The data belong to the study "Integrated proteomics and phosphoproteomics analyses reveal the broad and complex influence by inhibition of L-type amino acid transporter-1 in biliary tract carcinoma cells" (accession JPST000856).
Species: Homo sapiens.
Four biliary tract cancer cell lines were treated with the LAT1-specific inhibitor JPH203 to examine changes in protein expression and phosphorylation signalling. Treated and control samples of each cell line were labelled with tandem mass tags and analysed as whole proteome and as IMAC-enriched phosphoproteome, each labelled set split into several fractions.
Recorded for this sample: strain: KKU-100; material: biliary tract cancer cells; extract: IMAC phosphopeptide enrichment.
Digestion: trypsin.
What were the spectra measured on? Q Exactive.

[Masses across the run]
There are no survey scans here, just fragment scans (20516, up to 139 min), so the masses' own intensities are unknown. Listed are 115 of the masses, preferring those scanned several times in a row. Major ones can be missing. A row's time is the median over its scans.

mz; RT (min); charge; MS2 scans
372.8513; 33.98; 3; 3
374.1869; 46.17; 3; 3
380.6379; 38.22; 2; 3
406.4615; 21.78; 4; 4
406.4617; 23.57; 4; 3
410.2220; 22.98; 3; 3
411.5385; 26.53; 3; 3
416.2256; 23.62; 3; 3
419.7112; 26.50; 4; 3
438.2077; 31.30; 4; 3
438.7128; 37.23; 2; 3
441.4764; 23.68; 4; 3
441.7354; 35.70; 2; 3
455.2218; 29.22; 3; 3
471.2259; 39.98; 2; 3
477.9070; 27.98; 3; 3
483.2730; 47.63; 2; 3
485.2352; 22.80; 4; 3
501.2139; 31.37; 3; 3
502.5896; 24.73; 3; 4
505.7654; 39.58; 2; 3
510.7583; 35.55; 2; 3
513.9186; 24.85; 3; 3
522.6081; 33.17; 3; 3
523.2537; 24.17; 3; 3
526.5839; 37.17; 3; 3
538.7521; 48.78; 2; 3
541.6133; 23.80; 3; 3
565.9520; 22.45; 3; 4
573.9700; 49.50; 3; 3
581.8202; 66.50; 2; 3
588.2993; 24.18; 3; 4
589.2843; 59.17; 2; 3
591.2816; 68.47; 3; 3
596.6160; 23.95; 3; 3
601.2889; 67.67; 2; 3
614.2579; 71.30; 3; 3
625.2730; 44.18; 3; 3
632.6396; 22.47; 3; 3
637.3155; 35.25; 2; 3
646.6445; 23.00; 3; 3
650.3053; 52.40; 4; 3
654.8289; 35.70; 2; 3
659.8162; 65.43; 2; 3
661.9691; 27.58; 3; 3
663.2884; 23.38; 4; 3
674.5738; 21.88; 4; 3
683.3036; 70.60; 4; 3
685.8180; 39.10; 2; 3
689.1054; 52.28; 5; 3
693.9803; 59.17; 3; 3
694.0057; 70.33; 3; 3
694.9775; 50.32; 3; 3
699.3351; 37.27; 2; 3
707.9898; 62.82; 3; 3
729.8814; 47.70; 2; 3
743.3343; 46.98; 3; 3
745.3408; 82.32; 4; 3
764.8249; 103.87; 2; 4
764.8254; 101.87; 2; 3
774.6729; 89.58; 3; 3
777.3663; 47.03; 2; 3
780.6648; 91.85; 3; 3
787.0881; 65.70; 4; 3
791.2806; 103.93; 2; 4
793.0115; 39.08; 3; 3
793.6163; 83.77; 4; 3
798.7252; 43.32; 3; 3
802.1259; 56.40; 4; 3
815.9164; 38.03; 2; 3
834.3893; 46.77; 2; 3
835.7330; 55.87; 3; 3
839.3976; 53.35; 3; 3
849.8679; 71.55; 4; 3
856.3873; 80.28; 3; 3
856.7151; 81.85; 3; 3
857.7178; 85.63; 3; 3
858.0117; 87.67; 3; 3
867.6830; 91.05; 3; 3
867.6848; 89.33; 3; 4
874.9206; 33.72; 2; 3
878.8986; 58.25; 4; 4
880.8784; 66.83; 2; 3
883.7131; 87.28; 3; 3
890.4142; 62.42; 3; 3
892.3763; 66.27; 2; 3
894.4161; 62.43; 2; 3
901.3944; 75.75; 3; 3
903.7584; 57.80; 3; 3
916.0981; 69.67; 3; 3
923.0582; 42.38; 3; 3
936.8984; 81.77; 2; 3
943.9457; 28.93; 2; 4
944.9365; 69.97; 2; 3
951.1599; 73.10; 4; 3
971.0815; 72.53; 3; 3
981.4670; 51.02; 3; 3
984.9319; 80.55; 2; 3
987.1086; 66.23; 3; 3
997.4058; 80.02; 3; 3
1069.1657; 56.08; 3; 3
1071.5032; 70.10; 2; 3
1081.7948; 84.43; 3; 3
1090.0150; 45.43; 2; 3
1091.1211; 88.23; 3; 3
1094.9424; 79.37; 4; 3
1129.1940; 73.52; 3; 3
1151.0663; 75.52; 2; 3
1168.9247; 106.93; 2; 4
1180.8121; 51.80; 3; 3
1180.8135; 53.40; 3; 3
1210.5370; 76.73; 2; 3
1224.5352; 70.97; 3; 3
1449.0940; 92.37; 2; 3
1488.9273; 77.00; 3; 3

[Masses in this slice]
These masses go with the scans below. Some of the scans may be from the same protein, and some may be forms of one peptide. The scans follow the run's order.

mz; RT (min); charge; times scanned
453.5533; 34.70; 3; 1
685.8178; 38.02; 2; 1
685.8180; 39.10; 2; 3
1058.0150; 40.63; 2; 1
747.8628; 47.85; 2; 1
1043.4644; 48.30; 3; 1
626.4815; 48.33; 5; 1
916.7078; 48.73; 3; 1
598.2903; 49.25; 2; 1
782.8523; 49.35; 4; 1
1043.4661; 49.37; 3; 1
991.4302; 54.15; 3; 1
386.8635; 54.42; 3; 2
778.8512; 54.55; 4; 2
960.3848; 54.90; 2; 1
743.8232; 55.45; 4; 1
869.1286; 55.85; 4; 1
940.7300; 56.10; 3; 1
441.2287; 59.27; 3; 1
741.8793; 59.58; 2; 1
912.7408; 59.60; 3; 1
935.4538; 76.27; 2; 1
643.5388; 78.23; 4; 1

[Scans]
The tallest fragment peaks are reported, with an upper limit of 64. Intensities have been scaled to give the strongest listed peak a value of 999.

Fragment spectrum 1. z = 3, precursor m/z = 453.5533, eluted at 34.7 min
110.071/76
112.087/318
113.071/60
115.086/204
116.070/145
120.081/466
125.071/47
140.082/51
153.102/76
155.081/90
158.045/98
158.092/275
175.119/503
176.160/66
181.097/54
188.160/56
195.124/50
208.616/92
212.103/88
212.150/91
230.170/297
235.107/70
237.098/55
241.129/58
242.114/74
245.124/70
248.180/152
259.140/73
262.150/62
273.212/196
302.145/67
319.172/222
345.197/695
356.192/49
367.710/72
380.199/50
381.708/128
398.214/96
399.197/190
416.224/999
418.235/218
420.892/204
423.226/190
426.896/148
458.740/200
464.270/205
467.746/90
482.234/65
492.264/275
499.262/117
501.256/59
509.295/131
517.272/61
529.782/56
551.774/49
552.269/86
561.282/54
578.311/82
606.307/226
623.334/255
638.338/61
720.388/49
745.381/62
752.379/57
Fragment ions:
y1	175.12
y2	262.15
y3	319.17
y4	416.22
y4 2+	208.62
b1	345.20
b2	492.26
b3	606.31
b4 2+	381.71
y1-NH3	158.09
y2-NH3	245.12
y3-NH3	302.15
y4-H2O	398.21
y4-NH3	399.20
y5-H3PO4	499.26
y8-H3PO4 2+	458.74
b4-NH3	745.38
b5-H3PO4 2+	423.23
a2	464.27
a3	578.31
prec-H3PO4 3+	420.89
int. PG	155.08
int. PGS	242.11
immonium R-NH3	112.09
immonium F	120.08
intact tag	230.17
Likeliest peptide: (tmt)-DFNRT(ph)PGSR (secure, 99%)
Protein: Pumilio homolog 2 (PUM2, Q8TB72)

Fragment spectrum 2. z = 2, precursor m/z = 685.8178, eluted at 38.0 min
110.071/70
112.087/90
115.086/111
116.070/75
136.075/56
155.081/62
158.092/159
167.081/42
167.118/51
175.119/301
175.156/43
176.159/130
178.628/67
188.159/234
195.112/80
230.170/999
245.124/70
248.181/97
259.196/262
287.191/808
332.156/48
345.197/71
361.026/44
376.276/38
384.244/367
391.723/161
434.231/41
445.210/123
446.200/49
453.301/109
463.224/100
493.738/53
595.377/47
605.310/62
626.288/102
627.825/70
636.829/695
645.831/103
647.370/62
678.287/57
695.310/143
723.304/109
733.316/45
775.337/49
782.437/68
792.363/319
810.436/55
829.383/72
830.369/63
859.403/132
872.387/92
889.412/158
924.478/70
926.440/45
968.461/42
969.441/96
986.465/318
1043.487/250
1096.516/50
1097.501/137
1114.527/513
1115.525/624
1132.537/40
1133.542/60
Fragment ions:
y1	175.12
y5	463.22
y6	626.29
b1	287.19
b2	384.24
y1-NH3	158.09
y2-NH3	245.12
y3-NH3	332.16
y5-H2O	445.21
y5-NH3	446.20
y7-H3PO4	695.31
y8-H3PO4	792.36
y9-H3PO4	889.41
y10-H3PO4	986.47
y10-H3PO4 2+	493.74
b5-H3PO4	647.37
b6-H3PO4	810.44
b8-H3PO4	924.48
a1	259.20
a3	453.30
prec-H3PO4 2+	636.83
int. PP-CO	167.12
int. PP	195.11
immonium R-NH3	112.09
immonium Y	136.08
intact tag	230.17
Likeliest peptide: (tmt)-GPPPS(ph)YGGSSR (secure, 99%)
Protein: RNA-binding motif protein, X chromosome (RBMX, P38159) (or a close relative)

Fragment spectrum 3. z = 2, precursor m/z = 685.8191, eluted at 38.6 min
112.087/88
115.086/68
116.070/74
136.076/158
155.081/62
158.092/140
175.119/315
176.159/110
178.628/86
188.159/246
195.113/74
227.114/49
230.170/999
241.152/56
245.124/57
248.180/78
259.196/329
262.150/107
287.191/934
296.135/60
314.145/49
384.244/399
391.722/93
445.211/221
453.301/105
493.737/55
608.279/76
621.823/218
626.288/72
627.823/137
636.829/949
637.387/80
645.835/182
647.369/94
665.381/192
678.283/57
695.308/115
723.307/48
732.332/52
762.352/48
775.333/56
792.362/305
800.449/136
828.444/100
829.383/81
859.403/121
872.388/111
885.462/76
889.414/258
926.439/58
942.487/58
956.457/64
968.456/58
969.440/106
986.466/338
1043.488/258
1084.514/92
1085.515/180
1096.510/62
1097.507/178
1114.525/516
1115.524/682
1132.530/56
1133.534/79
The same precursor as scan 2. A modification may sit on another residue here, which would move the fragments between the two sites. Recurring here: that scan's b1, b2 and y1.
Fragment ions:
y1	175.12
y2	262.15
b1	287.19
b2	384.24
b5	665.38
b6	828.44
b7	885.46
b8	942.49
y1-NH3	158.09
y2-NH3	245.12
y5-H3PO4	445.21
y6-H3PO4	608.28
y7-H3PO4	695.31
y8-H3PO4	792.36
y9-H3PO4	889.41
y10-H3PO4	986.47
y10-H3PO4 2+	493.74
b5-H2O	647.37
a1	259.20
a3	453.30
a5	637.39
a6	800.45
prec-H3PO4 2+	636.83
int. PP	195.11
immonium R-NH3	112.09
immonium Y	136.08
intact tag	230.17
Likeliest peptide: (tmt)-GPPPSYGGS(ph)SR (probable, 95%)
Protein: RNA-binding motif protein, X chromosome (RBMX, P38159) (or a close relative)

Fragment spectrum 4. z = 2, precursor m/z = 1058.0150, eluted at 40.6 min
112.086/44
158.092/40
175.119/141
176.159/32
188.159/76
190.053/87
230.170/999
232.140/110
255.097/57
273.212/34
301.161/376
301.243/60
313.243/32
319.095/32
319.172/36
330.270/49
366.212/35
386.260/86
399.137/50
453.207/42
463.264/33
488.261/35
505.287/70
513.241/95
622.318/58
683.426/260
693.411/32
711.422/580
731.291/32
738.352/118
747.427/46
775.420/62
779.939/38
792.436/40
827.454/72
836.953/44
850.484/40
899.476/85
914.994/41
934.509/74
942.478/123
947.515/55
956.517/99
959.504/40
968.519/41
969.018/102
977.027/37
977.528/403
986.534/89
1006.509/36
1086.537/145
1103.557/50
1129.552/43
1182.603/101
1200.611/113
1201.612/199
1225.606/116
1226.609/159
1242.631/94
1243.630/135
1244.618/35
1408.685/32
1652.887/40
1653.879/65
Fragment ions:
y1	175.12
y2	232.14
y3	399.14
b1	190.05
b2	319.10
b4	775.42
y1-NH3	158.09
y3-H3PO4	301.16
y5-H3PO4	513.24
y7-H3PO4	738.35
y12-H3PO4	1242.63
b2-CH4SO	255.10
b4-CH4SO	711.42
b12-H2O 2+	792.44
b13-CH4SO	1652.89
a4	747.43
immonium R-NH3	112.09
intact tag	230.17
y12-H3PO4 iso1	1243.63
b13-CH4SO iso1	1653.88
Likeliest peptide: (ac)-M(ox)EVK(tmt)PPPGRPQPDS(ph)GR (secure, 99%)
Protein: Heterogeneous nuclear ribonucleoprotein A3 (HNRNPA3, P51991)

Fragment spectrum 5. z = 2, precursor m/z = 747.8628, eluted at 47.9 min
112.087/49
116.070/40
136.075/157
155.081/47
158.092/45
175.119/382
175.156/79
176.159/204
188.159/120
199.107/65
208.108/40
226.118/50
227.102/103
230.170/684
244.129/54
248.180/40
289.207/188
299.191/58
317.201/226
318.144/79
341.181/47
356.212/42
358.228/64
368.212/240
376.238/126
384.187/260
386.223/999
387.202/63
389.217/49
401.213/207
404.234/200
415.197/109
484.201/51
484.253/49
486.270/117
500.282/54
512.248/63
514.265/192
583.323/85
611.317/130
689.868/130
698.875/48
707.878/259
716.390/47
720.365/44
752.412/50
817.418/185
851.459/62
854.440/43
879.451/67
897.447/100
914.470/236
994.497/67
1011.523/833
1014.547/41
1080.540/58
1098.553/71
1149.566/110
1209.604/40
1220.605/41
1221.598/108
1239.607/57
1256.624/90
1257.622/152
Fragment ions:
y1	175.12
y3	401.21
y4	500.28
y6	720.37
y7	817.42
y8	914.47
y9	1011.52
b1	317.20
b2	484.20
y1-NH3	158.09
y3-NH3	384.19
y8-NH3	897.45
y9-NH3	994.50
y10-H3PO4	1080.54
b2-H3PO4	386.22
a1	289.21
prec-H3PO4 2+	698.88
int. PG	155.08
int. PE-CO	199.11
int. PE	227.10
int. PGY	318.14
int. PPGY	415.20
int. PPPGY	512.25
int. PPGYV	514.27
int. PPPGYV	611.32
immonium R-NH3	112.09
immonium Y	136.08
intact tag	230.17
Likeliest peptide: (tmt)-SS(ph)PPPGYVPER (probable, 95%)
Protein: Mitogen-activated protein kinase kinase kinase 3 (MAP3K3, Q99759)

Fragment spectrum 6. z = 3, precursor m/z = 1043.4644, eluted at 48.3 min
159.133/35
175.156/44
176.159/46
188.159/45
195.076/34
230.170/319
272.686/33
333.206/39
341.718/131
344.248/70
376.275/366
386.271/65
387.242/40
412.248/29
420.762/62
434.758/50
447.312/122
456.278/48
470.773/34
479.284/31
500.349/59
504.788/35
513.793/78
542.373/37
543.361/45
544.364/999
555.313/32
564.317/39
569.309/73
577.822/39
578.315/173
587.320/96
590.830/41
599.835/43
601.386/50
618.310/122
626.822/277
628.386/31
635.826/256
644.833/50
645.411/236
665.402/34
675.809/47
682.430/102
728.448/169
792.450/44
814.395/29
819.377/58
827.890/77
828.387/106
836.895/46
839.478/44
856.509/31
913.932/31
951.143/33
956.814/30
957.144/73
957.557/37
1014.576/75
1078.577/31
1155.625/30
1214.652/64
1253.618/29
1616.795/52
Fragment ions:
y1	376.28
y2	447.31
y3	544.36
y3 2+	272.69
y4	645.41
y5	792.45
y8	1078.58
b1	386.27
b2	542.37
y4-NH3	628.39
y5-CH4SO	728.45
y6-CH4SO	856.51
y7-CH4SO	957.56
y8-CH4SO	1014.58
y10-CH4SO	1214.65
b4-H3PO4	682.43
b4-H3PO4 2+	341.72
b5-H3PO4 2+	434.76
b7-H3PO4 2+	513.79
b8-H3PO4	1155.63
b8-H3PO4 2+	578.32
b9-NH3 2+	675.81
intact tag	230.17
Likeliest peptide: (tmt)-RRAS(ph)WASENGET(ph)DAEGTQM(ox)TPAK(tmt) picked at isotope +1 (uncertain, 50%); or (tmt)-RRASWASEN(deam)GET(ph)DAEGT(ph)QM(ox)TPAK(tmt) (outside chance, 30%); or (tmt)-RRAS(ph)WASENGETDAEGT(ph)QM(ox)TPAK(tmt) picked at isotope +1 (outside chance, 10%)
Protein: General transcription factor 3C polypeptide 1 (GTF3C1, Q12789)

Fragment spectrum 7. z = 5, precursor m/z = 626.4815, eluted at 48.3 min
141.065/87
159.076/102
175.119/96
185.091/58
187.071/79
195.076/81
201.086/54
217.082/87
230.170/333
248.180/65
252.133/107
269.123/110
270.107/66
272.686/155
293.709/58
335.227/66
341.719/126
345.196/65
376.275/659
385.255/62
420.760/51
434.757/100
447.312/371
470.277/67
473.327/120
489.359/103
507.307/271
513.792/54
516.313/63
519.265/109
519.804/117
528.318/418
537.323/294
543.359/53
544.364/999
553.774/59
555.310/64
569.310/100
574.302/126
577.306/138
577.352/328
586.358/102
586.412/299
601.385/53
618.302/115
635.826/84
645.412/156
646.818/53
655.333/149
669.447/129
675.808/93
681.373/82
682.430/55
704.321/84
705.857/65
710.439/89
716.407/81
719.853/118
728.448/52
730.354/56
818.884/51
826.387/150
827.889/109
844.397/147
Fragment ions:
y1	376.28
y2	447.31
y3	544.36
y3 2+	272.69
y4	645.41
b6 2+	519.27
y5-CH4SO	728.45
b4-H3PO4	682.43
b4-H3PO4 2+	341.72
b5-H3PO4 2+	434.76
b6-H3PO4 2+	470.28
b7-H3PO4 2+	513.79
b7-H2O 2+	553.77
b8-H2O 2+	618.30
b9-H3PO4 2+	635.83
b9-H2O 2+	675.81
b10-H2O 2+	704.32
intact tag	230.17
Likeliest peptide: (tmt)-RRAS(ph)WASEN(deam)GETDAEGT(ph)QM(ox)TPAK(tmt) (uncertain, 45%); or (tmt)-RRAS(ph)WAS(ph)ENGETDAEGTQM(ox)TPAK(tmt) picked at isotope +1 (outside chance, 35%); or (tmt)-RRAS(ph)WASENGET(ph)DAEGTQM(ox)TPAK(tmt) picked at isotope +1 (outside chance, 5%)
Protein: General transcription factor 3C polypeptide 1 (GTF3C1, Q12789)

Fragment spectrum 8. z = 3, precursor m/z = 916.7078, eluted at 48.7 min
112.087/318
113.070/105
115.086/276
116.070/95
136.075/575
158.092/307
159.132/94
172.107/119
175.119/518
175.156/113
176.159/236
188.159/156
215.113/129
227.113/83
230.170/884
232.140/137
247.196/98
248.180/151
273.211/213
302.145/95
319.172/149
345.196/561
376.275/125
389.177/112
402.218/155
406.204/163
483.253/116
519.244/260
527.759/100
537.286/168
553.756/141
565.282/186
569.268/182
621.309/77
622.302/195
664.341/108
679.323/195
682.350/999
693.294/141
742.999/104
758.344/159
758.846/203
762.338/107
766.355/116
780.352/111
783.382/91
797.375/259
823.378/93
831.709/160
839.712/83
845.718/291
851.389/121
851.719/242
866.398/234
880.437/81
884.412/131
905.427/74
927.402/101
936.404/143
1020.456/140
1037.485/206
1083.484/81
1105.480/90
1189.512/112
Fragment ions:
y1	175.12
y2	232.14
y3	319.17
y4	406.20
y5	569.27
y6	682.35
y7	797.38
y8	884.41
b1	345.20
b2	402.22
b3	565.28
b4	622.30
b5	679.32
b6	766.36
b8	1037.49
b8 2+	519.24
y1-NH3	158.09
y2-NH3	215.11
y3-NH3	302.15
y4-NH3	389.18
y6-H2O	664.34
y7-NH3	780.35
y8-H2O	866.40
b7-NH3	905.43
b8-NH3	1020.46
b9-H3PO4 2+	553.76
a3	537.29
immonium R-NH3	112.09
immonium Y	136.08
intact tag	230.17
Likeliest peptide: (tmt)-DGYGGSRDS(ph)YSSS(ph)RSDLYSSGR (outside chance, 20%); or (tmt)-DGYGGSRDS(ph)YSS(ph)SRSDLYSSGR (outside chance, 20%); or (tmt)-DGYGGSRDS(ph)YSSSRS(ph)DLYSSGR (outside chance, 20%); or (tmt)-DGYGGSRDS(ph)YS(ph)SSRSDLYSSGR (outside chance, 15%)
The fragments leave the site open.
Protein: RNA-binding motif protein, X chromosome (RBMX, P38159), if the peptide is right

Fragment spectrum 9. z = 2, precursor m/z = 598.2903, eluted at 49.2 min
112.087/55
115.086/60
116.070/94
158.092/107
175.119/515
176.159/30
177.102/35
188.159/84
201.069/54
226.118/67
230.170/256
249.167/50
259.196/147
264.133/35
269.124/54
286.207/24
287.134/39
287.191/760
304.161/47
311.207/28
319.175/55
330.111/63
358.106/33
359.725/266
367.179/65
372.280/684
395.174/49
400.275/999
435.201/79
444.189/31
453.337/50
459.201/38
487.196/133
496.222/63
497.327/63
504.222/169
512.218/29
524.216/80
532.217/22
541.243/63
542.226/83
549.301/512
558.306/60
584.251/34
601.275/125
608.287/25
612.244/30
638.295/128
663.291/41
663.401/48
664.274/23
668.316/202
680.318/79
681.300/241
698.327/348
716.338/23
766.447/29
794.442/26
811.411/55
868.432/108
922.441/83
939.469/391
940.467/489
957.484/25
Fragment ions:
y1	175.12
y2	304.16
y3	435.20
b1	287.19
b2	400.28
b3	497.33
y1-NH3	158.09
y2-NH3	287.13
y4-H3PO4	504.22
y5-H3PO4	601.28
y6-H3PO4	698.33
y7-H3PO4	811.41
b5-H3PO4	663.40
b6-H3PO4	794.44
a1	259.20
a2	372.28
prec-H3PO4 2+	549.30
immonium R-NH3	112.09
intact tag	230.17
Likeliest peptide: (tmt)-GLPPS(ph)MER (secure, 99%)
Protein: RNA-binding motif protein, X chromosome (RBMX, P38159)

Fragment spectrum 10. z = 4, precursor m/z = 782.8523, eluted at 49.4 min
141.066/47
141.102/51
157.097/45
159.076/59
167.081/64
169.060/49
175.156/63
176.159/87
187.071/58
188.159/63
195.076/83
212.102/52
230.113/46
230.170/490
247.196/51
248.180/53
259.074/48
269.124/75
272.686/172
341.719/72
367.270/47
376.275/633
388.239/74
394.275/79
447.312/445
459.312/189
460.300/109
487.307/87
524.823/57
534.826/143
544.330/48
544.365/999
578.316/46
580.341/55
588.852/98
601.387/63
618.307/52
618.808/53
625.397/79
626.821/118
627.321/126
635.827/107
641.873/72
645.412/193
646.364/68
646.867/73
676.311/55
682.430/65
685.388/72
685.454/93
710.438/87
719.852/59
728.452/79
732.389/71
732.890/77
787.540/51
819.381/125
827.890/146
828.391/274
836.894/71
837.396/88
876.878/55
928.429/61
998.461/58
Fragment ions:
y1	376.28
y2	447.31
y3	544.37
y3 2+	272.69
y4	645.41
y5-CH4SO	728.45
b4-H3PO4	682.43
b4-H3PO4 2+	341.72
b8-H3PO4 2+	578.32
b9-H3PO4 2+	635.83
b13-H3PO4 2+	836.89
b13-H2O 2+	876.88
int. AS-H2O	141.07
int. AS	159.08
int. GE-H2O	169.06
int. GE	187.07
intact tag	230.17
b13-H3PO4 2+ iso1	837.40
Likeliest peptide: (tmt)-RRAS(ph)WASEN(deam)GETDAEGT(ph)QM(ox)TPAK(tmt) (probable, 85%)
Protein: General transcription factor 3C polypeptide 1 (GTF3C1, Q12789)

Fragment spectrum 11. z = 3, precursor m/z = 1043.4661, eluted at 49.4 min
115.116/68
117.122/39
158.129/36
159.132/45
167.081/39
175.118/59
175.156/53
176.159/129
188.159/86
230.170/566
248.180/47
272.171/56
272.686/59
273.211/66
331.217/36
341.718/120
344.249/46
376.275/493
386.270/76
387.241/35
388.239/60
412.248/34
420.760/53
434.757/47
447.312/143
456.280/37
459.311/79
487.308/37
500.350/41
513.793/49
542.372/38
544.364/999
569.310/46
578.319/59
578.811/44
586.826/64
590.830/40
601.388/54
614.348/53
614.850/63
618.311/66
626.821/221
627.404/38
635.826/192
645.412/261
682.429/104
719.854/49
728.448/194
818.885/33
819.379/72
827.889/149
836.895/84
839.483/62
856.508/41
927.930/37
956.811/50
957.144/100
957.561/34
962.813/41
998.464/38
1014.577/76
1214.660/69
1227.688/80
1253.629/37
Fragment ions:
y1	376.28
y2	447.31
y3	544.36
y3 2+	272.69
y4	645.41
b1	386.27
b2	542.37
b6	957.56
y4-H2O	627.40
y5-CH4SO	728.45
y6-CH4SO	856.51
b4-H2O	682.43
b4-H2O 2+	341.72
b5-H2O 2+	434.76
b7-H3PO4 2+	513.79
b8-H3PO4 2+	578.32
b9-H3PO4 2+	635.83
b13-H3PO4 2+	836.90
intact tag	230.17
Likeliest peptide: (tmt)-RRASWAS(ph)EN(deam)GETDAEGT(ph)QM(ox)TPAK(tmt) (uncertain, 50%); or (tmt)-RRAS(ph)WASENGET(ph)DAEGTQM(ox)TPAK(tmt) picked at isotope +1 (outside chance, 20%); or (tmt)-RRAS(ph)WASENGETDAEGT(ph)QM(ox)TPAK(tmt) picked at isotope +1 (outside chance, 20%)
Protein: General transcription factor 3C polypeptide 1 (GTF3C1, Q12789)

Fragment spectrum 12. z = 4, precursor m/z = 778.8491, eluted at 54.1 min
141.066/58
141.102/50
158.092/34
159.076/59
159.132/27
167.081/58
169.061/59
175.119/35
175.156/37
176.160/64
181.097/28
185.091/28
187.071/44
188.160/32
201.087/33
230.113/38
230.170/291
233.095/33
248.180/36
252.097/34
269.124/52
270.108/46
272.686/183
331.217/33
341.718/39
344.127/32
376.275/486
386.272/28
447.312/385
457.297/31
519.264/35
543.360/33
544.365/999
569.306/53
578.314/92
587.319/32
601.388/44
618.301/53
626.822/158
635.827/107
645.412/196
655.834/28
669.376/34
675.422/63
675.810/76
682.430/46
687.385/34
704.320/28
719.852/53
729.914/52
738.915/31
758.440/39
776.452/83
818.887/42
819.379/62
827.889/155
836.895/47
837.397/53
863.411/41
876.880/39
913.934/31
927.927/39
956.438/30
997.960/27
Against scan 10, the neutral mass is about 16.01 Da lighter. Shared peaks include that scan's y1, y2, y3, y3 2+ and y4.
Fragment ions:
y1	376.28
y2	447.31
y3	544.37
y3 2+	272.69
y4	645.41
y5	776.45
b1	386.27
b6 2+	519.26
y5-H2O	758.44
b4-H3PO4	682.43
b4-H3PO4 2+	341.72
b8-H3PO4 2+	578.31
b8-H2O 2+	618.30
b9-H3PO4 2+	635.83
b9-H2O 2+	675.81
b10-H2O 2+	704.32
b13-H3PO4 2+	836.90
b13-H2O 2+	876.88
int. AS-H2O	141.07
int. AS	159.08
int. GE-H2O	169.06
int. GE	187.07
int. AE	201.09
int. MT	233.10
intact tag	230.17
b13-H3PO4 2+ iso1	837.40
Likeliest peptide: (tmt)-RRAS(ph)WASEN(deam)GETDAEGT(ph)QMTPAK(tmt) (probable, 90%)
Protein: General transcription factor 3C polypeptide 1 (GTF3C1, Q12789)

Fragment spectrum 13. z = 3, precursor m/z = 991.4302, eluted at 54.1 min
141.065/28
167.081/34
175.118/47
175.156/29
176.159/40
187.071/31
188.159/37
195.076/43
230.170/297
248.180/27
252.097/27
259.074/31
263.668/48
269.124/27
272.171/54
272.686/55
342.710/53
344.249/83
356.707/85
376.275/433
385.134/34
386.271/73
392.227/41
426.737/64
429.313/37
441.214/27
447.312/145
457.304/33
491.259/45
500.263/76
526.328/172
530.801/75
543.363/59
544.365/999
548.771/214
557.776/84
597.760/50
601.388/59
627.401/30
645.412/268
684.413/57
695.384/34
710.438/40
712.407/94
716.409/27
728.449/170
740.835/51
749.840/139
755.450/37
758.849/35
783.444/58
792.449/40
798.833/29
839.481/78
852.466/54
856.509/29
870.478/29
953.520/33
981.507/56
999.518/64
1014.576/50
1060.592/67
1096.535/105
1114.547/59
Relative to scan 10, the neutral mass is about 156.11 Da lighter. The peaks in common include that scan's y1, y2, y3, y3 2+ and y4.
Fragment ions:
y1	376.28
y2	447.31
y3	544.37
y3 2+	272.69
y4	645.41
y5	792.45
b1	386.27
b2	457.30
b5 2+	441.21
y4-H2O	627.40
y5-CH4SO	728.45
y6-CH4SO	856.51
b3-H3PO4	526.33
b3-H3PO4 2+	263.67
b4-H3PO4	712.41
b4-H3PO4 2+	356.71
b5-H3PO4	783.44
b5-H3PO4 2+	392.23
b6-H3PO4	870.48
b7-H3PO4	999.52
b7-H3PO4 2+	500.26
b8-H3PO4	1114.55
b8-H3PO4 2+	557.78
b8-H2O 2+	597.76
b12-H3PO4 2+	758.85
b12-H2O 2+	798.83
a2	429.31
int. GE	187.07
intact tag	230.17
Likeliest peptide: (tmt)-RAS(ph)WASEN(deam)GETDAEGT(ph)QM(ox)TPAK(tmt) (probable, 90%)
Protein: General transcription factor 3C polypeptide 1 (GTF3C1, Q12789)

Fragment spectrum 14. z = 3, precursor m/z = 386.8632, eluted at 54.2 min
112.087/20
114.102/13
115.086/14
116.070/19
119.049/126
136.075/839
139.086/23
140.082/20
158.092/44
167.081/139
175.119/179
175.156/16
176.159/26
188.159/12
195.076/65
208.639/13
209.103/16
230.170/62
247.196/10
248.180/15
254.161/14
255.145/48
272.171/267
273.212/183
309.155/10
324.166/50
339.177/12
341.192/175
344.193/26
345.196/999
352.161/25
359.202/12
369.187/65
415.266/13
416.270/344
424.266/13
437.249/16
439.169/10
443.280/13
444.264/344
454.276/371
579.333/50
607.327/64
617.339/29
Fragment ions:
y1	175.12
y2	272.17
y3	439.17
b1	345.20
b2	444.26
b3	607.33
y1-NH3	158.09
y2-H2O	254.16
y2-NH3	255.15
y3-H3PO4	341.19
y4-H3PO4	454.28
y5-H3PO4	617.34
a2	416.27
a3	579.33
immonium R-NH3	112.09
immonium Y	136.08
intact tag	230.17
Likeliest peptide: (tmt)-DVYLS(ph)PR (secure, 99%)
Protein: RNA-binding motif protein, X chromosome (RBMX, P38159) (or a close relative)

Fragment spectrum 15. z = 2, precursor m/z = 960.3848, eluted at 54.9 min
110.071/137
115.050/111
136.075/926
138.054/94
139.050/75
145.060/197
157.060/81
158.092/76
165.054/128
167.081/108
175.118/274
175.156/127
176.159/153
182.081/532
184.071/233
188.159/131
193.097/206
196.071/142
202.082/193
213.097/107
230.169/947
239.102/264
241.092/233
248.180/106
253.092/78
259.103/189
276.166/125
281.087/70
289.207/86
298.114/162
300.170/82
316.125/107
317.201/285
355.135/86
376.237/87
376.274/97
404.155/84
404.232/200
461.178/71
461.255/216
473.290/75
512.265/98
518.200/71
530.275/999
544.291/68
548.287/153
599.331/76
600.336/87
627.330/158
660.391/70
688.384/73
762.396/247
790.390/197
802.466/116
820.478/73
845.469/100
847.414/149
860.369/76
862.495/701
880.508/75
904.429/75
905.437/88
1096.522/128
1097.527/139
Fragment ions:
y1	182.08
y2	239.10
b1	317.20
b2	404.23
b3	461.26
b4-H3PO4	530.28
b5-H3PO4	627.33
b6-H3PO4	790.39
b7-H3PO4	847.41
b8-H3PO4	904.43
a1	289.21
a2	376.24
int. GSG-H2O	184.07
int. GSG	202.08
int. GSGG	259.10
immonium Y	136.08
intact tag	230.17
Likeliest peptide: (tmt)-SSGS(ph)PYGGGYGSGGGSGGY (favoured, 80%)
Protein: Heterogeneous nuclear ribonucleoprotein A3 (HNRNPA3, P51991), if the peptide is right

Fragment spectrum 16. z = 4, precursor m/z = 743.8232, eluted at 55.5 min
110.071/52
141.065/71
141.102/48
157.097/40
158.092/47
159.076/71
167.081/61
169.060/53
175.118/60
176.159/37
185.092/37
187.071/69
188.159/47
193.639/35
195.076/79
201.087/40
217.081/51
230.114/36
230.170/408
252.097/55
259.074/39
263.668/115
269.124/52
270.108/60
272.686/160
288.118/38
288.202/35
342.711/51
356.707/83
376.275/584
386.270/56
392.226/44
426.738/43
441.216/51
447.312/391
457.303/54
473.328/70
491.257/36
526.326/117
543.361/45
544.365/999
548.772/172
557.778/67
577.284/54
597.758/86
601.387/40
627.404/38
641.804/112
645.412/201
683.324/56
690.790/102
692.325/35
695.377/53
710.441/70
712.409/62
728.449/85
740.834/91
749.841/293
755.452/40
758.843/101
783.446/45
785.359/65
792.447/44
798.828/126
Same neutral mass as scan 13, at another charge. Shared peaks include scan 13's b2, b5 2+, y1, y2, y3, y3 2+, y4 and y5.
Fragment ions:
y1	376.28
y2	447.31
y3	544.37
y3 2+	272.69
y4	645.41
y5	792.45
b1	386.27
b1 2+	193.64
b2	457.30
b5 2+	441.22
y4-H2O	627.40
y5-CH4SO	728.45
b3-H3PO4	526.33
b3-H3PO4 2+	263.67
b4-H3PO4	712.41
b4-H3PO4 2+	356.71
b5-H3PO4	783.45
b5-H3PO4 2+	392.23
b8-H3PO4 2+	557.78
b8-H2O 2+	597.76
b10-H2O 2+	690.79
b12-H3PO4 2+	758.84
b12-H2O 2+	798.83
int. AS-H2O	141.07
int. AS	159.08
int. GE-H2O	169.06
int. GE	187.07
int. AE	201.09
int. SE	217.08
int. ASE-H2O	270.11
int. ASE	288.12
intact tag	230.17
Likeliest peptide: (tmt)-RAS(ph)WASEN(deam)GETDAEGT(ph)QM(ox)TPAK(tmt) (probable, 90%)
Protein: General transcription factor 3C polypeptide 1 (GTF3C1, Q12789)

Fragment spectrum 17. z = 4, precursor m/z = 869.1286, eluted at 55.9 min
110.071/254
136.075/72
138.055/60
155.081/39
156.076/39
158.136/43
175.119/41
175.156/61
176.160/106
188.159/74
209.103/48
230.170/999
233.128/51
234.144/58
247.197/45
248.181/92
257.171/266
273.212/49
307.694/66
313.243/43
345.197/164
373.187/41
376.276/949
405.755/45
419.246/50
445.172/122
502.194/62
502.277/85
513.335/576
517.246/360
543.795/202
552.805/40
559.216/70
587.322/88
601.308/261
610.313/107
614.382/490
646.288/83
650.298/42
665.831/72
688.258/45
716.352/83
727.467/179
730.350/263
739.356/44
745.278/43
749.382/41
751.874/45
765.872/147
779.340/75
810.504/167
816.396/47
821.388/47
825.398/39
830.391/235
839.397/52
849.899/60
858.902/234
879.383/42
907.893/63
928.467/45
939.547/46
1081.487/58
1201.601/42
Fragment ions:
y1	376.28
y2	513.34
y2 2+	257.17
y3	614.38
y3 2+	307.69
y4	727.47
b1	345.20
b3	517.25
b4	646.29
b5 2+	502.28
b7 2+	650.30
b9 2+	779.34
b11 2+	879.38
b12 2+	907.89
y5-CH4SO	810.50
y6-CH4SO	939.55
b6-H3PO4 2+	543.80
b7-H3PO4	1201.60
b7-H3PO4 2+	601.31
b8-H3PO4 2+	665.83
b9-H3PO4 2+	730.35
b10-H3PO4 2+	765.87
b11-H3PO4 2+	830.39
b12-H3PO4 2+	858.90
int. GP	155.08
immonium H	110.07
immonium Y	136.08
intact tag	230.17
Likeliest peptide: (tmt)-DGDEK(tmt)T(ph)DEEAEGPYS(ph)DNEM(ox)LTHK(tmt) (uncertain, 55%); or (tmt)-DGDEK(tmt)T(ph)DEEAEGPY(ph)SDNEM(ox)LTHK(tmt) (uncertain, 40%)
The fragments leave the site open.
Protein: Receptor expression-enhancing protein 3 (REEP3, Q6NUK4)

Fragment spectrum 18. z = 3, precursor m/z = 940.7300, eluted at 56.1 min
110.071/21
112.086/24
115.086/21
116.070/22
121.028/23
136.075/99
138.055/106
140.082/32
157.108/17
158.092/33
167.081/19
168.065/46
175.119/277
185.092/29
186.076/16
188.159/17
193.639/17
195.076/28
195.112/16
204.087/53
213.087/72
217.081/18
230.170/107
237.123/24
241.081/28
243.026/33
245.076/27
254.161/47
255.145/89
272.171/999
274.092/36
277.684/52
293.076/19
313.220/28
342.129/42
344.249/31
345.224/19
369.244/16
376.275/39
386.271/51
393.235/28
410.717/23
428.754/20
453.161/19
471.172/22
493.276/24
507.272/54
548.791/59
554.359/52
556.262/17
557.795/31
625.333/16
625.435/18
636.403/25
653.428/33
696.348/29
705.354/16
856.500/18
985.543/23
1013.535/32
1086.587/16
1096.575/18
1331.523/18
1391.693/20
Fragment ions:
y1	175.12
y2	272.17
y11	1331.52
b1	386.27
b1 2+	193.64
b7 2+	556.26
y1-H2O	157.11
y1-NH3	158.09
y2-H2O	254.16
y2-NH3	255.15
b3-H3PO4	554.36
b3-H3PO4 2+	277.68
b4-H3PO4	653.43
b7-H3PO4	1013.54
b7-H3PO4 2+	507.27
b8-H3PO4 2+	557.80
b10-H3PO4	1391.69
b10-H3PO4 2+	696.35
int. PD-CO	185.09
int. PD	213.09
int. DT	217.08
int. DE	245.08
int. PDE	342.13
int. PDEE	471.17
immonium R-NH3	112.09
immonium Y	136.08
intact tag	230.17
Likeliest peptide: (tmt)-RVS(ph)VC(cam)AETYNPDEEEEDTDPR (probable, 90%)
Protein: cAMP-dependent protein kinase type II-alpha regulatory subunit (PRKAR2A, P13861)

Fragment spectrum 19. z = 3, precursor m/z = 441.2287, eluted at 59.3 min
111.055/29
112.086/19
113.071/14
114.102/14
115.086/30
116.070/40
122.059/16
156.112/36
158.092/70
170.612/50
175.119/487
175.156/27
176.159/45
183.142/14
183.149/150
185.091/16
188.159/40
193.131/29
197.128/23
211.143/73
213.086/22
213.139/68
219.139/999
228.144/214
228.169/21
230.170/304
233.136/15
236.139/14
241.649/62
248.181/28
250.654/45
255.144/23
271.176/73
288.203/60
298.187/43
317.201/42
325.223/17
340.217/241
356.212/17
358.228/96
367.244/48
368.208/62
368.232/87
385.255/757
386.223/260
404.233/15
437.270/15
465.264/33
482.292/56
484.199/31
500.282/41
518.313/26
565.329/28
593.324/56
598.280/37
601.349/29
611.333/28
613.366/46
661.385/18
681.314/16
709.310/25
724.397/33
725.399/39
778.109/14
Fragment ions:
y1	175.12
y2	288.20
y3	385.26
y3 2+	193.13
y4	500.28
y5	613.37
b1	317.20
b2	484.20
b4	709.31
y1-NH3	158.09
y2-NH3	271.18
y3-H2O	367.24
y3-NH3	368.23
y6-NH3	724.40
b2-H3PO4	386.22
b4-H3PO4	611.33
a4	681.31
immonium R-NH3	112.09
intact tag	230.17
Likeliest peptide: (tmt)-SS(ph)PQLDPLR (secure, 98%)
Protein: Protein LSM14 homolog A (LSM14A, Q8ND56)

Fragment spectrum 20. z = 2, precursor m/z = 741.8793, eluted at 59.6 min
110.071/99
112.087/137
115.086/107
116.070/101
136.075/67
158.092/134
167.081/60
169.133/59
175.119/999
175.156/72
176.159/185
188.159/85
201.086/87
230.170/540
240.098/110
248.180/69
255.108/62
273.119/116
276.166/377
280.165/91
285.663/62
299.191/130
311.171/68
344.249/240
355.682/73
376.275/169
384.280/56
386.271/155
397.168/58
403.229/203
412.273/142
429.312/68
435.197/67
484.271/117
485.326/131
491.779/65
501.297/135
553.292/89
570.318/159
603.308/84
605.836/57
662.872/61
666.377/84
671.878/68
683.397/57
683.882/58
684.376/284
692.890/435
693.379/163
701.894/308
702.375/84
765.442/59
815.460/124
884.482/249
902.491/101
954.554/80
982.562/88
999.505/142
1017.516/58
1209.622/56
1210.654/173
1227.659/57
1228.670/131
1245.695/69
Fragment ions:
y1	175.12
y3	403.23
y5	603.31
y6	702.38
y7	815.46
b1	386.27
b2	501.30
y1-NH3	158.09
y2-NH3	273.12
y8-H3PO4	884.48
y9-H3PO4	999.51
b2-NH3	484.27
b3-H3PO4	570.32
b4-H3PO4	683.40
b7-H3PO4 2+	491.78
b9-H3PO4	1210.65
b9-H3PO4 2+	605.84
prec-H3PO4 2+	692.89
int. AE	201.09
immonium R-NH3	112.09
intact tag	230.17
Likeliest peptide: (tmt)-RDS(ph)IVAELDR (secure, 99%)
Protein: Coatomer subunit epsilon (COPE, O14579)

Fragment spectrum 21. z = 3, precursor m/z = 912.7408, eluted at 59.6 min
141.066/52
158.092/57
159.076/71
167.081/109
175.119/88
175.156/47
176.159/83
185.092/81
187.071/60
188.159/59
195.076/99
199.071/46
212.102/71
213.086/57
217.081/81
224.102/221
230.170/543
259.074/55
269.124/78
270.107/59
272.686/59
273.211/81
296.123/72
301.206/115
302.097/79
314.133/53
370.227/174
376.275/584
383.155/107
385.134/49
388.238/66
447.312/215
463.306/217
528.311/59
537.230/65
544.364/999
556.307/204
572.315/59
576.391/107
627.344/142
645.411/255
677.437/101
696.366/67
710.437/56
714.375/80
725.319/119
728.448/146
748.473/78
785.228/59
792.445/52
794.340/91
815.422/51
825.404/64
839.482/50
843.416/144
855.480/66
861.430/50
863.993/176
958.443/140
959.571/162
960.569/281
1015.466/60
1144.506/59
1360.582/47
Fragment ions:
y1	376.28
y2	447.31
y3	544.36
y3 2+	272.69
y4	645.41
y5	792.45
b1	301.21
b4	725.32
y5-CH4SO	728.45
b2-H3PO4	370.23
b3-H3PO4	556.31
b4-H3PO4	627.34
b5-H3PO4	714.38
b5-H2O	794.34
b6-H3PO4	843.42
a1	273.21
int. AS-H2O	141.07
int. AS	159.08
int. GE	187.07
int. SE-H2O	199.07
int. SE	217.08
intact tag	230.17
Likeliest peptide: (tmt)-AS(ph)WASENGETDAEGTQM(ox)TPAK(tmt) picked at isotope +1 (favoured, 70%); or (tmt)-ASWASEN(deam)GET(ph)DAEGTQM(ox)TPAK(tmt) (outside chance, 25%)
Protein: General transcription factor 3C polypeptide 1 (GTF3C1, Q12789)

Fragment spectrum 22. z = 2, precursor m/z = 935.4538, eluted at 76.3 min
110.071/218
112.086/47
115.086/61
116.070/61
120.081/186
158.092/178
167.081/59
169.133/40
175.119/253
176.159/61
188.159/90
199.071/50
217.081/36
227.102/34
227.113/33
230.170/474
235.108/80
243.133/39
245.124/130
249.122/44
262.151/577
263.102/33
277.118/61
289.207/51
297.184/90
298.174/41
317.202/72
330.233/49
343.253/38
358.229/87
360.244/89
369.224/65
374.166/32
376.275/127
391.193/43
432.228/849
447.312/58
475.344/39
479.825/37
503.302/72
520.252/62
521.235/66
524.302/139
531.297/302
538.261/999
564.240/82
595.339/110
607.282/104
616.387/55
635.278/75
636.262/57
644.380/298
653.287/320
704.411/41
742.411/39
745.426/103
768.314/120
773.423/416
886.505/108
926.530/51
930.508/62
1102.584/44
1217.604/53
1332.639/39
Fragment ions:
y1	376.28
y2	475.34
b1	317.20
b2	432.23
b3	531.30
y4-NH3	616.39
a1	289.21
a3	503.30
intact tag	230.17
Likeliest peptide: (tmt)-SDVS(ph)SSALT(ph)ASVK(tmt) (outside chance, 20%); or (tmt)-SDVSS(ph)SALT(ph)ASVK(tmt) (outside chance, 15%); or (tmt)-SDVS(ph)SSALTAS(ph)VK(tmt) (outside chance, 10%); or (tmt)-SDVS(ph)S(ph)SALTASVK(tmt) (outside chance, 10%)
The fragments leave the site open.
Protein: Huntingtin (HTT, P42858), if the peptide is right

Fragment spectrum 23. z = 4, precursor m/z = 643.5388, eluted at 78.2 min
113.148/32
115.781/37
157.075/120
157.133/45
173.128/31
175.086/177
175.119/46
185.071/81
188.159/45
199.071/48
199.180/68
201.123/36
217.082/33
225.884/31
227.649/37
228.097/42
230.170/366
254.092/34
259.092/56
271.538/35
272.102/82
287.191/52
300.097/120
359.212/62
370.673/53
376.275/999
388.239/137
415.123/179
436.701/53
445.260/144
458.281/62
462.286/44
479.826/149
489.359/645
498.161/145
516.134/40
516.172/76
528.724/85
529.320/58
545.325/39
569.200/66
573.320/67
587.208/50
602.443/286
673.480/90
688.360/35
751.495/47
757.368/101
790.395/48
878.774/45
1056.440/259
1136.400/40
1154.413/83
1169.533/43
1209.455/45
Fragment ions: nothing assigned
Likeliest peptide: unknown

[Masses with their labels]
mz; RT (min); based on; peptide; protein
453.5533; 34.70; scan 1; (tmt)-DFNRT(ph)PGSR; PUM2
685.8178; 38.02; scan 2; (tmt)-GPPPS(ph)YGGSSR; RBMX (or a close relative)
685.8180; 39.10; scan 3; (tmt)-GPPPSYGGS(ph)SR; RBMX (or a close relative)
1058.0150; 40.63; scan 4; (ac)-M(ox)EVK(tmt)PPPGRPQPDS(ph)GR; HNRNPA3
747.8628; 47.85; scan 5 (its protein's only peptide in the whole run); (tmt)-SS(ph)PPPGYVPER; MAP3K3 (rests on one peptide)
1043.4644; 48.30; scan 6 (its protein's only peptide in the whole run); (tmt)-RRAS(ph)WASENGET(ph)DAEGTQM(ox)TPAK(tmt) picked at isotope +1 (modification uncertain); GTF3C1 (rests on one peptide)
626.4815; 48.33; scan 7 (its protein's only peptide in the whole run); (tmt)-RRAS(ph)WASEN(deam)GETDAEGT(ph)QM(ox)TPAK(tmt) (modification uncertain); GTF3C1 (rests on one peptide)
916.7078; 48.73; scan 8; (tmt)-DGYGGSRDS(ph)YSSS(ph)RSDLYSSGR (only a guess); RBMX, if the peptide is right
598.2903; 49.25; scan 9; (tmt)-GLPPS(ph)MER; RBMX
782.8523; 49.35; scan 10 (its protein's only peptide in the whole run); (tmt)-RRAS(ph)WASEN(deam)GETDAEGT(ph)QM(ox)TPAK(tmt); GTF3C1 (rests on one peptide)
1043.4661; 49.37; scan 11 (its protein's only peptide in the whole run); (tmt)-RRASWAS(ph)EN(deam)GETDAEGT(ph)QM(ox)TPAK(tmt) (modification uncertain); GTF3C1 (rests on one peptide)
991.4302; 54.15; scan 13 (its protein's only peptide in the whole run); (tmt)-RAS(ph)WASEN(deam)GETDAEGT(ph)QM(ox)TPAK(tmt); GTF3C1 (rests on one peptide)
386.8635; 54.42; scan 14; (tmt)-DVYLS(ph)PR; RBMX (or a close relative)
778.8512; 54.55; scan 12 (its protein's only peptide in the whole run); (tmt)-RRAS(ph)WASEN(deam)GETDAEGT(ph)QMTPAK(tmt); GTF3C1 (rests on one peptide)
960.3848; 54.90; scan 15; (tmt)-SSGS(ph)PYGGGYGSGGGSGGY (uncertain); HNRNPA3, if the peptide is right
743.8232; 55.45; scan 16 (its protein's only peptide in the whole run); (tmt)-RAS(ph)WASEN(deam)GETDAEGT(ph)QM(ox)TPAK(tmt); GTF3C1 (rests on one peptide)
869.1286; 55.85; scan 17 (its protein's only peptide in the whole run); (tmt)-DGDEK(tmt)T(ph)DEEAEGPYS(ph)DNEM(ox)LTHK(tmt) (site uncertain); REEP3 (rests on one peptide)
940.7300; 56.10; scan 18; (tmt)-RVS(ph)VC(cam)AETYNPDEEEEDTDPR; PRKAR2A
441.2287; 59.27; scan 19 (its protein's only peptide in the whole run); (tmt)-SS(ph)PQLDPLR; LSM14A (rests on one peptide)
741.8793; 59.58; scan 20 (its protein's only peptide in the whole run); (tmt)-RDS(ph)IVAELDR; COPE (rests on one peptide)
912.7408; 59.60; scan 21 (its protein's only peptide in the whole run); (tmt)-AS(ph)WASENGETDAEGTQM(ox)TPAK(tmt) picked at isotope +1 (modification uncertain); GTF3C1 (rests on one peptide)
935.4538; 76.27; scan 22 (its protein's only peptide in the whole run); (tmt)-SDVS(ph)SSALT(ph)ASVK(tmt) (only a guess); HTT, if the peptide is right (rests on one peptide)
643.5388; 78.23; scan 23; unknown; -

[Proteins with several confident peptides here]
- Scans 2, 3, 9 and 14: 3 peptides of RNA-binding motif protein, X chromosome (RBMX, P38159). These scans cover residues 204-210, 299-309 and 348-355 of its 391 residues. 2 of the peptides could also come from a close relative. Scan 8 may belong here too.
- Scans 6, 7, 10, 11, 12, 13, 16 and 21: 3 peptides of General transcription factor 3C polypeptide 1 (GTF3C1, Q12789). These scans cover residues 1862-1884 of its 2109 residues.